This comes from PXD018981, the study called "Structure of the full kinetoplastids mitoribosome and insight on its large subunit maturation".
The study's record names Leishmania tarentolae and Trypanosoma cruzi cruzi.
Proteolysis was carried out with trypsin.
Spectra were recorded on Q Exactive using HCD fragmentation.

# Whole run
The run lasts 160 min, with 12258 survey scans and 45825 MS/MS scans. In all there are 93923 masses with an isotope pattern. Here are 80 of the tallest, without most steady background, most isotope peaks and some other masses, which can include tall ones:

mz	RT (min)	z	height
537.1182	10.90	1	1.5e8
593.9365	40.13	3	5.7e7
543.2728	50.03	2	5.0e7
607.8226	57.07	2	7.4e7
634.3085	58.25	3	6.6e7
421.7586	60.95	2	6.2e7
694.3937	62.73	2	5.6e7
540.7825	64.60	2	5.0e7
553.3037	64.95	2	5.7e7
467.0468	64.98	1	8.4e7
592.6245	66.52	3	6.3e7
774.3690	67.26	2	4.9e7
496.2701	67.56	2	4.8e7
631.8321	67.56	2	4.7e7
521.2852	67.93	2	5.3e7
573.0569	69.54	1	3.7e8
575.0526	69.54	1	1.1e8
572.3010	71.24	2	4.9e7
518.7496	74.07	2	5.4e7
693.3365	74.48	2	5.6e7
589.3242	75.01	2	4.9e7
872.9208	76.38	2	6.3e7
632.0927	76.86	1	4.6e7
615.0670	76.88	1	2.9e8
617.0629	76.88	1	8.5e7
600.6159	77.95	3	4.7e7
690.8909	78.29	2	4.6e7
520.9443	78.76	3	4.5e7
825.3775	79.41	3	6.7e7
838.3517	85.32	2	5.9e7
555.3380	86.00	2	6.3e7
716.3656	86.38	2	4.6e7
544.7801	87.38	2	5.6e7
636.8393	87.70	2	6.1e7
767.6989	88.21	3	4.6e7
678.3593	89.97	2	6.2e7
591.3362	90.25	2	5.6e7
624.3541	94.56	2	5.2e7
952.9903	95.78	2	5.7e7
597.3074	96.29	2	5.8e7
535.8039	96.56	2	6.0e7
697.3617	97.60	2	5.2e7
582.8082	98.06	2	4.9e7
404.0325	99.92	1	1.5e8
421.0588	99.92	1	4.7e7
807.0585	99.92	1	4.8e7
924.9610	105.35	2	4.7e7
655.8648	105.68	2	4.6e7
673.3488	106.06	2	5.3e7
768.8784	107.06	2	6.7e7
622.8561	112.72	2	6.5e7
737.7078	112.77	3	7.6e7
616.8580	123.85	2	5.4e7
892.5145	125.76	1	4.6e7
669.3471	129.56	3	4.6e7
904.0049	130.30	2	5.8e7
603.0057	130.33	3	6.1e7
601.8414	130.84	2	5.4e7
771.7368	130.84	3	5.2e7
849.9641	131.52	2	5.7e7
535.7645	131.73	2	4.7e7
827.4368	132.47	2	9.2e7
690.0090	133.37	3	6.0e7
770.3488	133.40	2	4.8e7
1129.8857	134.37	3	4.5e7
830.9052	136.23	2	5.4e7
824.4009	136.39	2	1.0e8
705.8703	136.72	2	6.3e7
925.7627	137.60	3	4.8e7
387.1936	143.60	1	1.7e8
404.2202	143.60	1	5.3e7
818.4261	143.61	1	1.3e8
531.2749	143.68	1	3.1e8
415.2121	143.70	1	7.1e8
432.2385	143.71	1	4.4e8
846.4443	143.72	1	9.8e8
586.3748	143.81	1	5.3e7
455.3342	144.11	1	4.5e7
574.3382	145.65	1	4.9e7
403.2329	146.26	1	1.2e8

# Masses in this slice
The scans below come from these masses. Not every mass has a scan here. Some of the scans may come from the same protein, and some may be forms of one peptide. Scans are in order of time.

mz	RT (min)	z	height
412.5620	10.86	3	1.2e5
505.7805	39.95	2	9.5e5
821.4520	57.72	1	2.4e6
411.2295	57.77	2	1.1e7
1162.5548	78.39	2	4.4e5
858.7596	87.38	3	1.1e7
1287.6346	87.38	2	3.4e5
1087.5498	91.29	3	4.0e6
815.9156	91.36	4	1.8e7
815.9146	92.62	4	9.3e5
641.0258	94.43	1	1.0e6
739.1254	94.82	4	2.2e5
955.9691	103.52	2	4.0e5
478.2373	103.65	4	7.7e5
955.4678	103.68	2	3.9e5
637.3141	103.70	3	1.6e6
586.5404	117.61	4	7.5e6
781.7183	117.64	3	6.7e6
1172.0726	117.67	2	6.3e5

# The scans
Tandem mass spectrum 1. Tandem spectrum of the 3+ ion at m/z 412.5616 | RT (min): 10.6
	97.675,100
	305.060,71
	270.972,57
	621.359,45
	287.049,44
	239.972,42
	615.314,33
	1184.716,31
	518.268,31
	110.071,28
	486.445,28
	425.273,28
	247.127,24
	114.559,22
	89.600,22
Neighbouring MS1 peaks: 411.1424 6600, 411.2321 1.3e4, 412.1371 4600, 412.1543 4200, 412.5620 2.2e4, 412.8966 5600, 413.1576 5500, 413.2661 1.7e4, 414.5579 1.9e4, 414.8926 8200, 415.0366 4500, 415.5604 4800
Peak identities:
y5: 518.268
y6 +P: 615.314
b5: 621.359
immonium H: 110.071
Peptide: KRAQHPNAGTR
Match confidence: weak, 60%

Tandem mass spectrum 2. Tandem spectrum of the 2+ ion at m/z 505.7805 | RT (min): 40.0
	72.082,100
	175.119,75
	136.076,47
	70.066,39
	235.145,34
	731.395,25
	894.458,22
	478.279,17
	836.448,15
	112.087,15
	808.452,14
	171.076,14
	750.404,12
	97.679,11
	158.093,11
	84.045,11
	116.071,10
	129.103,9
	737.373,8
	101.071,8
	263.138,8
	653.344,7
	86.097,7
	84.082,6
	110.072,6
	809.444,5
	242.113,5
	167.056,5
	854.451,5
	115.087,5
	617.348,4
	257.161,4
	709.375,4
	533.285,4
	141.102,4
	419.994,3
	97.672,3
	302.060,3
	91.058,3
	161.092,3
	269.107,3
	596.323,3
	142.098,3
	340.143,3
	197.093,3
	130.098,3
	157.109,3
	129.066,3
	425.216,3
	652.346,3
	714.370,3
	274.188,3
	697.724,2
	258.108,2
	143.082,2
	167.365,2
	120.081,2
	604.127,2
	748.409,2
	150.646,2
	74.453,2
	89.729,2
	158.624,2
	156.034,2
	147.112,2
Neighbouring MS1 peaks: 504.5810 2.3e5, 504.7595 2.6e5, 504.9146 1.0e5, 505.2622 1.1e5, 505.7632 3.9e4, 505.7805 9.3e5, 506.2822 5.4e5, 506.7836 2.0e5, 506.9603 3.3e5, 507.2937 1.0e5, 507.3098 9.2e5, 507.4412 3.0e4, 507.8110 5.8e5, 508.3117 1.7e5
Peak identities:
y1 +R: 175.119
y2 +V: 274.188
y4 +GF: 478.279
b2 +VY: 263.138
b4 +NR: 533.285
b6 +GF: 737.373
b7 +V: 836.448
y1-H2O: 157.109
y1-NH3: 158.093
y2-NH3: 257.161
y5-NH3: 617.348
y6-NH3: 731.395
y7-NH3: 894.458
a2: 235.145
a7: 808.452
immonium V: 72.082
immonium R-NH3: 112.087
immonium F: 120.081
immonium Y: 136.076
Peptide: VYNRGFVR
Match confidence: strong, 95%

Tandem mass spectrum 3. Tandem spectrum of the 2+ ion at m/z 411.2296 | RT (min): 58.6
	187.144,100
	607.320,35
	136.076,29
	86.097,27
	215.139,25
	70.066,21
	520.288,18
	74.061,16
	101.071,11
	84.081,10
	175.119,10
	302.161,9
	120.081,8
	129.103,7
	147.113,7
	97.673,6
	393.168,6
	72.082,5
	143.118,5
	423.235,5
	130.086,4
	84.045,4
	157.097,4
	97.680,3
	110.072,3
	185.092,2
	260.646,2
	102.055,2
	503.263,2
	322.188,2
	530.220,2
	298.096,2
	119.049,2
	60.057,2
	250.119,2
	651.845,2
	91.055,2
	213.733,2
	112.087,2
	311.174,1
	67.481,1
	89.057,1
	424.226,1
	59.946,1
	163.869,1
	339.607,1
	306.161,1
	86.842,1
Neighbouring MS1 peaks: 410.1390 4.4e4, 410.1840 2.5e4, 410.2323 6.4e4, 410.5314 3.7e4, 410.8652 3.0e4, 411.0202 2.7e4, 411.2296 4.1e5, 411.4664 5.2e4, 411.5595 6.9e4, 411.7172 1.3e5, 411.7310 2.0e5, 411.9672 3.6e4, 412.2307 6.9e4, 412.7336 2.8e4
Peak identities:
y1 +R: 175.119
y2 +F: 322.188
y3 +T: 423.235
y4 +P: 520.288
y4^2+: 260.646
y5 +S: 607.320
b2 +TL: 215.139
y4-NH3: 503.263
a1: 74.061
a2: 187.144
SP-CO internal: 157.097
SP internal: 185.092
immonium P: 70.066
immonium L/I: 86.097
immonium R-NH3: 112.087
immonium F: 120.081
Peptide: TLSPTFR
Match confidence: very strong, 99%

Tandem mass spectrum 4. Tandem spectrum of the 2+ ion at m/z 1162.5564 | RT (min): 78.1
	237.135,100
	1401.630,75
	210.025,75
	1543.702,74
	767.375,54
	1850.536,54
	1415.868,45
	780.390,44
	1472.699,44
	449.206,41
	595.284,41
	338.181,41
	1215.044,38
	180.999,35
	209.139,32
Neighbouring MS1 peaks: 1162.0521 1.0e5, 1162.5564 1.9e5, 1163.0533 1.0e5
Peak identities:
y6: 767.375
y12: 1401.630
y14 +AA: 1543.702
b2 +VH: 237.135
b3 +T: 338.181
b5 +EQ: 595.284
a2: 209.139
Peptide: VHTEQGKAASSTIMDEYVNSR as its M+1 isotope
Match confidence: strong, 90%

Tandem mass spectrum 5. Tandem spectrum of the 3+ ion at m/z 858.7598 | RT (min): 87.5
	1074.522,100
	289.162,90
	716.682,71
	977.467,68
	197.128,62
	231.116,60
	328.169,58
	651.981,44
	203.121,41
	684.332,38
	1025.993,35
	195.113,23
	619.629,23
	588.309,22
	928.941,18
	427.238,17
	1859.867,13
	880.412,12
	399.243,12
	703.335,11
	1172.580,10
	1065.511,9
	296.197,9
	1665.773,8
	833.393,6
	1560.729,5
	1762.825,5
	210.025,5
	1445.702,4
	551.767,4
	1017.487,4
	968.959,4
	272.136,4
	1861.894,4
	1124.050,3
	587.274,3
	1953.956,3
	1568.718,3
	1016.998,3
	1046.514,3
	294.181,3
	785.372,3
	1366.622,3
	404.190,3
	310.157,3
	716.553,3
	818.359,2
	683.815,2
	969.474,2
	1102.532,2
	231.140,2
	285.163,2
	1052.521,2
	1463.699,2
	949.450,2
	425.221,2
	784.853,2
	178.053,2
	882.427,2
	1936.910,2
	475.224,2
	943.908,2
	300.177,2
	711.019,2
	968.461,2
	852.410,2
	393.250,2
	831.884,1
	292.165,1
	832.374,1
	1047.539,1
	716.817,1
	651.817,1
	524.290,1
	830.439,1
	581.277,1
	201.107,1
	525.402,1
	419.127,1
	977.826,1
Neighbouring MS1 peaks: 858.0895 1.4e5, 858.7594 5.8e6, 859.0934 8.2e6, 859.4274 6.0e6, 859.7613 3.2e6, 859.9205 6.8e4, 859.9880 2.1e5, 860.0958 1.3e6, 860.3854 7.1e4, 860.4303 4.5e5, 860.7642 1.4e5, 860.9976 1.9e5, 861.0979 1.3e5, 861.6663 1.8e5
Peak identities:
y2 +NR: 289.162
y3 +D: 404.190
y4 +A: 475.224
y5 +L: 588.309
y6 +D: 703.335
y7 +D: 818.359
y9 +QR: 1102.532
y9^2+: 551.767
y15^2+: 831.884
y16^2+ +P: 880.412
y17^2+ +P: 928.941
y18^2+ +P: 977.467
y19^2+ +P: 1025.993
y20^2+ +P: 1074.522
y21^2+ +V: 1124.050
y22^2+ +P: 1172.580
b2 +VM: 231.116
b3 +P: 328.169
b4 +V: 427.238
b5 +P: 524.290
y2-NH3: 272.136
y18-NH3: 1936.910
y18-H2O^2+: 968.461
y18-NH3^2+: 968.959
y19-H2O^2+: 1016.998
y19-NH3^2+: 1017.487
y20-H2O^2+: 1065.511
b3-H2O: 310.157
a2: 203.121
a3: 300.177
a4: 399.243
PP internal: 195.113
PV internal: 197.128
PPP internal: 292.165
PVP internal: 294.181
MPVP internal: 425.221
Peptide: VMPVPPPPPATTASEQRDDLADNR
Match confidence: very strong, 99%

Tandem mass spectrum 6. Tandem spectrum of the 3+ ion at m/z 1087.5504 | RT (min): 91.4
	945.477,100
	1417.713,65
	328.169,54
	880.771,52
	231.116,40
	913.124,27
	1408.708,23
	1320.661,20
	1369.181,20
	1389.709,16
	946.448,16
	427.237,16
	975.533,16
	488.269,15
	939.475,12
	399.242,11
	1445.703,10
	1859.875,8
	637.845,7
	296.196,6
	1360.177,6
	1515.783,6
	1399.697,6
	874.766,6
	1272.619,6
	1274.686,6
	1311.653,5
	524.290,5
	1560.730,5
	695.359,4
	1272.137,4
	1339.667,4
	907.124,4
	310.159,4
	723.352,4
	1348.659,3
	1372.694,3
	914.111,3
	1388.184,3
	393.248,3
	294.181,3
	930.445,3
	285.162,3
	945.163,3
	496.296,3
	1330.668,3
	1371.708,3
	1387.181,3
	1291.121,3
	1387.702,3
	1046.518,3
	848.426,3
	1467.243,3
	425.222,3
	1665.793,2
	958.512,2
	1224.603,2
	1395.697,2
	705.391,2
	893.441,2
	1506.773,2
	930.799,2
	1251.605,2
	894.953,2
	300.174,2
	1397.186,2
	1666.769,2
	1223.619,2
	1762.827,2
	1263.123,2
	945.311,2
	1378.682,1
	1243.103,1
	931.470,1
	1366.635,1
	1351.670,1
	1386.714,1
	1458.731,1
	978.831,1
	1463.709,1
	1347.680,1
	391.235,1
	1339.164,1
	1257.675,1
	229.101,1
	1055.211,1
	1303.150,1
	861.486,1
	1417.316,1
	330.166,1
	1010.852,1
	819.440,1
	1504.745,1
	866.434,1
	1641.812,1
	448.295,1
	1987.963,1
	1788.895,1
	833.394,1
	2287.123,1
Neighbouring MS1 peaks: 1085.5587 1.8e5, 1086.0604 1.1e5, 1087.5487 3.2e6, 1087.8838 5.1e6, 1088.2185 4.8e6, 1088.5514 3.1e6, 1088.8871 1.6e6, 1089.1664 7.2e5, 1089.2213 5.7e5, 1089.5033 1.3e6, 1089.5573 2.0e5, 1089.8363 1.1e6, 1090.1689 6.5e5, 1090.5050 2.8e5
Compared with scan 5, this peptide measures about 686.37 Da heavier. Shared peaks include scan 5's b2, b3, b4 and b5. Shifted by that mass: that scan's y2 to 975.533 (y9 here), y5 to 1274.686 (y12 here), y6 to 1389.709 (y13 here), y7 to 1504.745 (y14 here), y9 to 1788.895 (y16 here).
Peak identities:
y7: 705.391
y8 +R: 861.486
y9 +N: 975.533
y9^2+: 488.269
y12 +LAD: 1274.686
y12^2+: 637.845
y13 +D: 1389.709
y13^2+: 695.359
y14 +D: 1504.745
y16 +QR: 1788.895
y16^2+: 894.953
y24^2+: 1272.137
y25^2+ +P: 1320.661
y26^2+ +P: 1369.181
y27^2+ +P: 1417.713
y28^2+ +V: 1467.243
y29^2+ +P: 1515.783
y29^3+: 1010.852
b2 +VM: 231.116
b3 +P: 328.169
b4 +V: 427.237
b5 +P: 524.290
y9-NH3: 958.512
y13-H2O: 1371.708
y13-NH3: 1372.694
y18-NH3: 1987.963
y24-H2O^2+: 1263.123
y25-H2O^2+: 1311.653
y26-H2O^2+: 1360.177
y27-H2O^2+: 1408.708
y28-NH3^2+: 1458.731
y29-H2O^2+: 1506.773
b3-H2O: 310.159
a3: 300.174
a4: 399.242
a5: 496.296
MP internal: 229.101
PVP internal: 294.181
PVPP internal: 391.235
MPVP internal: 425.222
Peptide: VMPVPPPPPATTASEQRDDLADNRGLSATTR
Match confidence: strong, 90%

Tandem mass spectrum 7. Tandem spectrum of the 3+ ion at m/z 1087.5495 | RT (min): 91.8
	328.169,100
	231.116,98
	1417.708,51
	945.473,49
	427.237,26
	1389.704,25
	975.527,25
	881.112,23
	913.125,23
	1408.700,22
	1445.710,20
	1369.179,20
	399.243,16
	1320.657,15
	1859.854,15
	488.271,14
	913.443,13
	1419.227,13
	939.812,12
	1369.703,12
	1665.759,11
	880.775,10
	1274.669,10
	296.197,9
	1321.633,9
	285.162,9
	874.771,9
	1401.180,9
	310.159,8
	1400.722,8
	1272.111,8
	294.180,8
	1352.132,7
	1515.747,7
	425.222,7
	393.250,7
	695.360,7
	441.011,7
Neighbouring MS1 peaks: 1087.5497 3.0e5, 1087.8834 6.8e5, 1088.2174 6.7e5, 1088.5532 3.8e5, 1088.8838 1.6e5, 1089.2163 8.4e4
Same precursor as scan 6 and at about the same time. The peaks in common include scan 6's y9^2+, y12, y13, y13^2+, y24^2+, y25^2+, y26^2+ and y27^2+.
Peak identities:
y9: 975.527
y9^2+: 488.271
y12 +LAD: 1274.669
y13 +D: 1389.704
y13^2+: 695.360
y24^2+: 1272.111
y25^2+ +P: 1320.657
y26^2+ +P: 1369.179
y27^2+ +P: 1417.708
y29^2+ +PV: 1515.747
b2 +VM: 231.116
b3 +P: 328.169
b4 +V: 427.237
y27-H2O^2+: 1408.700
b3-H2O: 310.159
a4: 399.243
PVP internal: 294.180
MPVP internal: 425.222
Peptide: VMPVPPPPPATTASEQRDDLADNRGLSATTR
Match confidence: strong, 90%

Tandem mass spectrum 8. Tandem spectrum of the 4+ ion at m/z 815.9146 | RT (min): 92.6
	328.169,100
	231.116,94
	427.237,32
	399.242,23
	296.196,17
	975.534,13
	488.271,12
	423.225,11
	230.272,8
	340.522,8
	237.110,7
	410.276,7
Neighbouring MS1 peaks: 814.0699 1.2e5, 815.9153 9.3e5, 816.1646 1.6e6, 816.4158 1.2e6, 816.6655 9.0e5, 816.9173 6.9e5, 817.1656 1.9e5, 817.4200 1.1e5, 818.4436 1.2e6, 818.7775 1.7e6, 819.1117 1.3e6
The same neutral mass as scan 6, in a different charge state. Recurring here: scan 6's b2, b3, b4, y9 and y9^2+.
Peak identities:
y9: 975.534
y9^2+: 488.271
b2 +VM: 231.116
b3 +P: 328.169
b4 +V: 427.237
a4: 399.242
Peptide: VMPVPPPPPATTASEQRDDLADNRGLSATTR
Match confidence: weak, 60%

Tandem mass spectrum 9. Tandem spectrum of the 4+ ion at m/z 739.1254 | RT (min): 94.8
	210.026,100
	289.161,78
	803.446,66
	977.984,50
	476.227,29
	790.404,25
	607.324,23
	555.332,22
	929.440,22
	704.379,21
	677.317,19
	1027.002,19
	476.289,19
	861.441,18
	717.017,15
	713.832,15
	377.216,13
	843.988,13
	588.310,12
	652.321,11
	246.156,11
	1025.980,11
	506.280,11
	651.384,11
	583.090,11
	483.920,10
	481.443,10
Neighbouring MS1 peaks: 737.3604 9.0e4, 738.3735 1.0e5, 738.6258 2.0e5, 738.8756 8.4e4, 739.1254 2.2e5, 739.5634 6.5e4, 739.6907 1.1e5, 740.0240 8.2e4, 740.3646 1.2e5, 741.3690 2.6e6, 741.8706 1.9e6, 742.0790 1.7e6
Peak identities:
y2 +NR: 289.161
y5 +LAD: 588.310
y19^2+: 1025.980
b3 +TFK: 377.216
b4 +V: 476.289
b5 +M: 607.324
b6 +P: 704.379
b7 +V: 803.446
FKVM internal: 506.280
Peptide: TFKVMPVPPPPPATTASEQRDDLADNR as its M+3 isotope
Match confidence: strong, 90%

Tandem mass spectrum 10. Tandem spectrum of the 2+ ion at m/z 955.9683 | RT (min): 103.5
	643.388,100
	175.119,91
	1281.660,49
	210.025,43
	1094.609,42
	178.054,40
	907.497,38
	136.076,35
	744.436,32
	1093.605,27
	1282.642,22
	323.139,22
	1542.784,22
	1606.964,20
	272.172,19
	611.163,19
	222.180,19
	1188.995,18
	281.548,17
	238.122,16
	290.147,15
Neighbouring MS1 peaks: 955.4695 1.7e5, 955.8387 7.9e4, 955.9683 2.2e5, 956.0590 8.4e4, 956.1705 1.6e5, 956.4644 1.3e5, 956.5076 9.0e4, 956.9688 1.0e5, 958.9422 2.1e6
Peak identities:
y1 +R: 175.119
y2 +D: 290.147
y5 +PKK: 643.388
y6 +T: 744.436
y7 +Y: 907.497
y9 +SV: 1093.605
y11 +GM: 1281.660
y14 +GGF: 1542.784
immonium Y: 136.076
y9 isotope: 1094.609
Peptide: YGFGGFGMSVYTPKKDR as its M+1 isotope
Match confidence: very strong, 99%

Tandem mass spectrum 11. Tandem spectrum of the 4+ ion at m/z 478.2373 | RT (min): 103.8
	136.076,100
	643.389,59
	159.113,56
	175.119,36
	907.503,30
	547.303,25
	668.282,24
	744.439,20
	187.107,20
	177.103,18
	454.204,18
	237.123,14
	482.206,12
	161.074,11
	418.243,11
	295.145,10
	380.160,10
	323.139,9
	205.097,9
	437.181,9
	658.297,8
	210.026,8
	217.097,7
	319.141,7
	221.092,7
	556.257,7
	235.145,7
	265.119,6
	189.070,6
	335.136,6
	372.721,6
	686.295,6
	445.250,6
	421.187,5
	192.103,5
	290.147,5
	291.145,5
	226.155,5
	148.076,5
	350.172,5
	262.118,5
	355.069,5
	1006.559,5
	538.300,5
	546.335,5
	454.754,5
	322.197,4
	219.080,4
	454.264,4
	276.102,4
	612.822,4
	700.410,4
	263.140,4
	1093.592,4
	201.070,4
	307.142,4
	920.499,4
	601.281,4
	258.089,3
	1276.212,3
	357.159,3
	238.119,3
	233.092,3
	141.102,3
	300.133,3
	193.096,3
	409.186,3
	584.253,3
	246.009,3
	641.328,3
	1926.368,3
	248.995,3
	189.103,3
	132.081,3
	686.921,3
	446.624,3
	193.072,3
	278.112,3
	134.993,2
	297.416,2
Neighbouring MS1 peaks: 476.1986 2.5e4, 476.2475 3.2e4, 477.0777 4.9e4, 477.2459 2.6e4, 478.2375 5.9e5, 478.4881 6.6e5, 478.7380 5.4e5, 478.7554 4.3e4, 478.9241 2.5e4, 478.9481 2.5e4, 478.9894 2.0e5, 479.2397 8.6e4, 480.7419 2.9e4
Peak identities:
y1 +R: 175.119
y2 +D: 290.147
y3 +K: 418.243
y4 +K: 546.335
y5 +P: 643.389
y5^2+: 322.197
y6 +T: 744.439
y6^2+: 372.721
y7 +Y: 907.503
y8 +V: 1006.559
y9 +S: 1093.592
y9^2+: 547.303
y10^2+ +M: 612.822
y11^2+ +G: 641.328
b2 +YG: 221.092
b5 +FGG: 482.206
b7 +FG: 686.295
y7-H2O^2+: 445.250
y9-H2O^2+: 538.300
b7-H2O: 668.282
a2: 193.096
a7: 658.297
SV-CO internal: 159.113
GM-CO internal: 161.074
GF-CO internal: 177.103
SV internal: 187.107
GM internal: 189.070
MS-H2O internal: 201.070
GF internal: 205.097
MS internal: 219.080
PK internal: 226.155
VY-CO internal: 235.145
YT-CO internal: 237.123
GMS-H2O internal: 258.089
GFG internal: 262.118
VY internal: 263.140
YT internal: 265.119
GMS internal: 276.102
GFGG internal: 319.141
SVY internal: 350.172
FGGF internal: 409.186
immonium Y: 136.076
Peptide: YGFGGFGMSVYTPKKDR
Match confidence: very strong, 99%

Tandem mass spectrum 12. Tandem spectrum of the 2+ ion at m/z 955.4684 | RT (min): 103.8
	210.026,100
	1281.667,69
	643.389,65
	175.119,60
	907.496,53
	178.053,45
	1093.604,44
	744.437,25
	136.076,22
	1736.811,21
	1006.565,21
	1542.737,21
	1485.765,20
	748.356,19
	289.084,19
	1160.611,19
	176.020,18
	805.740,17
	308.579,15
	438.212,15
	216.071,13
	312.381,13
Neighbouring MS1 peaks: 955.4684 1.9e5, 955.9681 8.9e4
Same neutral mass as scan 11, in a different charge state and at about the same time. The peaks in common include that scan's y1, y5, y6, y7, y8 and y9.
Peak identities:
y1 +R: 175.119
y5: 643.389
y6 +T: 744.437
y7 +Y: 907.496
y8 +V: 1006.565
y9 +S: 1093.604
y11 +GM: 1281.667
y13 +GF: 1485.765
immonium Y: 136.076
Peptide: YGFGGFGMSVYTPKKDR
Match confidence: very strong, 99%

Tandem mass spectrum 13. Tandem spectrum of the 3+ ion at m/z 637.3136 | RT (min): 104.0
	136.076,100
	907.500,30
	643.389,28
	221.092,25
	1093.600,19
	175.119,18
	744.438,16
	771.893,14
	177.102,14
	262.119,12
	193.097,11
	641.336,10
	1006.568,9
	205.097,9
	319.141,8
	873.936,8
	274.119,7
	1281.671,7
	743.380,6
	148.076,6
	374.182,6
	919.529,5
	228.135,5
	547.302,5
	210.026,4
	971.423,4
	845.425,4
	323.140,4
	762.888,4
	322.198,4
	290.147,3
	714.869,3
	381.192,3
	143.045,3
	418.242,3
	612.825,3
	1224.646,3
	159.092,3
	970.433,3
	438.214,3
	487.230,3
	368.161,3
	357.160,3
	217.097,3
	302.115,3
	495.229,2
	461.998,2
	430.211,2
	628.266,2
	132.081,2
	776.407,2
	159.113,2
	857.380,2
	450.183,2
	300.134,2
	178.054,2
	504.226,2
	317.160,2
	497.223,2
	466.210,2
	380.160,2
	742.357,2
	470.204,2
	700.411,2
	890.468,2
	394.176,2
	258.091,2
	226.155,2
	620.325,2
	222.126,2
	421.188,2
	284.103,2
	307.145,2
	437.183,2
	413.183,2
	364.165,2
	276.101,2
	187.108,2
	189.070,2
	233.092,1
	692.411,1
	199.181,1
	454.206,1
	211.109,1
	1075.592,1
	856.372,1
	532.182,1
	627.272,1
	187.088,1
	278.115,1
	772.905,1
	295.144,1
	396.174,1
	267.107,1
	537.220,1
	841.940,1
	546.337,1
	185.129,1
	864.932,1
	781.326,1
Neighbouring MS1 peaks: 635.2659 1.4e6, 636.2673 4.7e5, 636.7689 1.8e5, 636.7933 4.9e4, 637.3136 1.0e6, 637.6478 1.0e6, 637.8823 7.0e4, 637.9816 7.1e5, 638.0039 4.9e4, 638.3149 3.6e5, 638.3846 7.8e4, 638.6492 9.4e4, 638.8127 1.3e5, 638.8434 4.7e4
Same neutral mass as scan 11, at another charge and at about the same time. Recurring here: scan 11's y5^2+, y6, y7, y8, y9, y9^2+, y10^2+ and y11^2+.
Peak identities:
y1 +R: 175.119
y2 +D: 290.147
y3 +K: 418.242
y4 +K: 546.337
y5 +P: 643.389
y5^2+: 322.198
y6 +T: 744.438
y7 +Y: 907.500
y8 +V: 1006.568
y9 +S: 1093.600
y9^2+: 547.302
y10 +M: 1224.646
y10^2+: 612.825
y11 +G: 1281.671
y11^2+: 641.336
y12^2+ +F: 714.869
y13^2+ +G: 743.380
y14^2+ +G: 771.893
y15^2+ +F: 845.425
y16^2+ +G: 873.936
b2 +YG: 221.092
b3 +F: 368.161
y7-NH3: 890.468
y9-H2O: 1075.592
y14-H2O^2+: 762.888
y16-H2O^2+: 864.932
a2: 193.097
SV-CO internal: 159.113
GF-CO internal: 177.102
SV internal: 187.108
GM internal: 189.070
GF internal: 205.097
PK internal: 226.155
GMS-H2O internal: 258.091
GFG internal: 262.119
GMS internal: 276.101
GFGG internal: 319.141
immonium Y: 136.076
Peptide: YGFGGFGMSVYTPKKDR
Match confidence: very strong, 99%

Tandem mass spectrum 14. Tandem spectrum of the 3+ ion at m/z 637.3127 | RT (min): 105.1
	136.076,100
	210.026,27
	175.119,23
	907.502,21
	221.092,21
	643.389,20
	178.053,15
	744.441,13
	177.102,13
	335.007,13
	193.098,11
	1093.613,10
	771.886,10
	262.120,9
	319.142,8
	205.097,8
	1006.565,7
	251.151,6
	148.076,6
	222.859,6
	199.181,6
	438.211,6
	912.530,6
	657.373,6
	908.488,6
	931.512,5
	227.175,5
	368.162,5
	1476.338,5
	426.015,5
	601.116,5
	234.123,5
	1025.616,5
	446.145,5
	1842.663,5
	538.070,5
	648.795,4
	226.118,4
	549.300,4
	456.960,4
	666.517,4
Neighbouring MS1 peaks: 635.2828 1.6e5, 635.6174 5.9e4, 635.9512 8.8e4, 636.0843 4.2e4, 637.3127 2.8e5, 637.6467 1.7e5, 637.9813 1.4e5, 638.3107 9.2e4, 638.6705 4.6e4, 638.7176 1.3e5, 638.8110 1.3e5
The same precursor as scan 13. The peaks in common include that scan's b3, y1, y5, y6, y7, y8, y9 and y14^2+.
Peak identities:
y1 +R: 175.119
y5: 643.389
y6 +T: 744.441
y7 +Y: 907.502
y8 +V: 1006.565
y9 +S: 1093.613
y14^2+: 771.886
b2 +YG: 221.092
b3 +F: 368.162
a2: 193.098
GF-CO internal: 177.102
GF internal: 205.097
GFG internal: 262.120
GFGG internal: 319.142
immonium Y: 136.076
Peptide: YGFGGFGMSVYTPKKDR
Match confidence: very strong, 99%

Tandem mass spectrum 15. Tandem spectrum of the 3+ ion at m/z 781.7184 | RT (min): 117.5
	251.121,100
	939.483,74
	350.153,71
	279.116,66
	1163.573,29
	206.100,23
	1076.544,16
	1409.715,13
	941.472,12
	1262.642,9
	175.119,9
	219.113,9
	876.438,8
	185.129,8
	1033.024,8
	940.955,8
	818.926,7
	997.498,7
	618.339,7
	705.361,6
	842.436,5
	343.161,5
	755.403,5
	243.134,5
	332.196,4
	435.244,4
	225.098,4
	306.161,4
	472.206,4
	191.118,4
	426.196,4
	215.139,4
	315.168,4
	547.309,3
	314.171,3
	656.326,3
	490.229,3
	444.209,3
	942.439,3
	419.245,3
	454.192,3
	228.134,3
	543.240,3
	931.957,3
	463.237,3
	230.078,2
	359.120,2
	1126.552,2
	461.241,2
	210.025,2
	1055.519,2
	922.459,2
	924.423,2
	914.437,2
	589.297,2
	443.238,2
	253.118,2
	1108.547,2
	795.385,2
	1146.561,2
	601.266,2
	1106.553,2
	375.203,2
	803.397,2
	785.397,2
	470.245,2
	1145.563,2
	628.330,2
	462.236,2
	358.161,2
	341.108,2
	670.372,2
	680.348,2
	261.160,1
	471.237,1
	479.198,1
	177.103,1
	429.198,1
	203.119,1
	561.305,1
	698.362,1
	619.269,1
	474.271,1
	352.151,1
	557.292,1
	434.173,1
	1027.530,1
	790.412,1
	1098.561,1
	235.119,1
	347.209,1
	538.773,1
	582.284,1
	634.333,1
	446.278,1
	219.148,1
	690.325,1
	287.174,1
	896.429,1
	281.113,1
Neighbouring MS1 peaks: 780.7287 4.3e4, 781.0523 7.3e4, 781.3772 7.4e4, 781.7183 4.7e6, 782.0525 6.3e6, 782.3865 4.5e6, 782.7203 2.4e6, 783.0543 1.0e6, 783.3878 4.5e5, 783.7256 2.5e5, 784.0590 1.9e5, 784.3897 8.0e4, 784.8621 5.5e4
Peak identities:
y1 +R: 175.119
y2 +M: 306.161
y3 +I: 419.245
y4 +Q: 547.309
y5 +A: 618.339
y6 +H: 755.403
y7 +S: 842.436
y8 +P: 939.483
y8^2+: 470.245
y9 +H: 1076.544
y9^2+: 538.773
y10 +S: 1163.573
y10^2+: 582.284
y11 +V: 1262.642
y12 +F: 1409.715
y12^2+: 705.361
y14^2+ +GI: 790.412
y15^2+ +G: 818.926
y16^2+ +D: 876.438
y17^2+ +E: 940.955
y18^2+ +L: 997.498
y19^2+ +A: 1033.024
y20^2+ +F: 1106.553
b2 +MF: 279.116
b3 +A: 350.153
b4 +L: 463.237
y8-NH3: 922.459
y8-H2O^2+: 461.241
y10-H2O: 1145.563
y10-NH3: 1146.561
y17-H2O^2+: 931.957
a2: 251.121
a4: 435.244
AL internal: 185.129
FA-CO internal: 191.118
LE-CO internal: 215.139
FA internal: 219.113
SH internal: 225.098
GGI internal: 228.134
DGG internal: 230.078
HP internal: 235.119
LE internal: 243.134
IF internal: 261.160
ALE internal: 314.171
FAL internal: 332.196
DGGI internal: 343.161
LED internal: 358.161
EDGG internal: 359.120
GGIF internal: 375.203
ALED internal: 429.198
FVSH internal: 471.237
PSHAQI internal: 634.333
Peptide: MFALEDGGIFVSHPSHAQIMR
Match confidence: very strong, 99%

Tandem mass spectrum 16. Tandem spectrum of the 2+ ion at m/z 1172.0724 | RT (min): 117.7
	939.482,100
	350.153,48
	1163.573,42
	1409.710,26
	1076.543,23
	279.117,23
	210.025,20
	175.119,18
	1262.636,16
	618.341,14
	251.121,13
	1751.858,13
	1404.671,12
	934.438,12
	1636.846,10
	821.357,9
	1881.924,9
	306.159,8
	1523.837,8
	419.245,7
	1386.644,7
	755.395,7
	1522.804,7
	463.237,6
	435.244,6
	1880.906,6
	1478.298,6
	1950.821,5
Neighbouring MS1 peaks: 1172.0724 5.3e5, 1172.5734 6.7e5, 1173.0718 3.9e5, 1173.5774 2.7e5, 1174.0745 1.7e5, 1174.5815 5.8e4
Same neutral mass as scan 15, in a different charge state and at about the same time. Recurring here: scan 15's y3, y5, y6, y8, y9, y10, y11 and y12.
Peak identities:
y1 +R: 175.119
y2 +M: 306.159
y3 +I: 419.245
y5 +AQ: 618.341
y6 +H: 755.395
y8 +PS: 939.482
y9 +H: 1076.543
y10 +S: 1163.573
y11 +V: 1262.636
y12 +F: 1409.710
y13 +I: 1522.804
y15 +GG: 1636.846
y16 +D: 1751.858
y17 +E: 1880.906
b2 +MF: 279.117
b3 +A: 350.153
b4 +L: 463.237
b8: 821.357
b9 +I: 934.438
b13: 1404.671
b13-H2O: 1386.644
a2: 251.121
a4: 435.244
y17 isotope: 1881.924
Peptide: MFALEDGGIFVSHPSHAQIMR
Match confidence: very strong, 99%

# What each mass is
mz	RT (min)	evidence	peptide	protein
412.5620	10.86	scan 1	KRAQHPNAGTR (uncertain)	Uncharacterized protein (A0A640KUI5), if the peptide is right
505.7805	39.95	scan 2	VYNRGFVR	Uncharacterized protein (A0A640KUI5)
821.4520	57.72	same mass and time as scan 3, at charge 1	TLSPTFR	Uncharacterized protein (A0A640KUI5)
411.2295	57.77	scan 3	TLSPTFR	Uncharacterized protein (A0A640KUI5)
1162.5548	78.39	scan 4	VHTEQGKAASSTIMDEYVNSR as its M+1 isotope	Uncharacterized protein (A0A640KUI5)
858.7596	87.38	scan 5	VMPVPPPPPATTASEQRDDLADNR	Uncharacterized protein (A0A640KUI5)
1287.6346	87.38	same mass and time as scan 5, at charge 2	VMPVPPPPPATTASEQRDDLADNR	Uncharacterized protein (A0A640KUI5)
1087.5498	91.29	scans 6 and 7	VMPVPPPPPATTASEQRDDLADNRGLSATTR	Uncharacterized protein (A0A640KUI5)
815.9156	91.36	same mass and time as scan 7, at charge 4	VMPVPPPPPATTASEQRDDLADNRGLSATTR	Uncharacterized protein (A0A640KUI5)
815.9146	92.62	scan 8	VMPVPPPPPATTASEQRDDLADNRGLSATTR (uncertain)	Uncharacterized protein (A0A640KUI5), if the peptide is right
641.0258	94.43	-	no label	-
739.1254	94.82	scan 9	TFKVMPVPPPPPATTASEQRDDLADNR as its M+3 isotope	Uncharacterized protein (A0A640KUI5)
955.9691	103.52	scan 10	YGFGGFGMSVYTPKKDR as its M+1 isotope	Uncharacterized protein (A0A640KUI5)
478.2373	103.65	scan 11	YGFGGFGMSVYTPKKDR	Uncharacterized protein (A0A640KUI5)
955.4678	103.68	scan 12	YGFGGFGMSVYTPKKDR	Uncharacterized protein (A0A640KUI5)
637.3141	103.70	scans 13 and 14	YGFGGFGMSVYTPKKDR	Uncharacterized protein (A0A640KUI5)
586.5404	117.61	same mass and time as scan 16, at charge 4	MFALEDGGIFVSHPSHAQIMR	Uncharacterized protein (A0A640KUI5)
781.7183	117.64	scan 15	MFALEDGGIFVSHPSHAQIMR	Uncharacterized protein (A0A640KUI5)
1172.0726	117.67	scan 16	MFALEDGGIFVSHPSHAQIMR	Uncharacterized protein (A0A640KUI5)

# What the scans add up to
- Scans 2, 3, 4, 5, 6, 7, 9, 10, 11, 12, 13, 14, 15 and 16: 8 peptides of Uncharacterized protein (LtaPh_3634500, A0A640KUI5). These scans cover residues 31-117 and 122-142 of its 195 residues. Scans 1 and 8 may belong here too.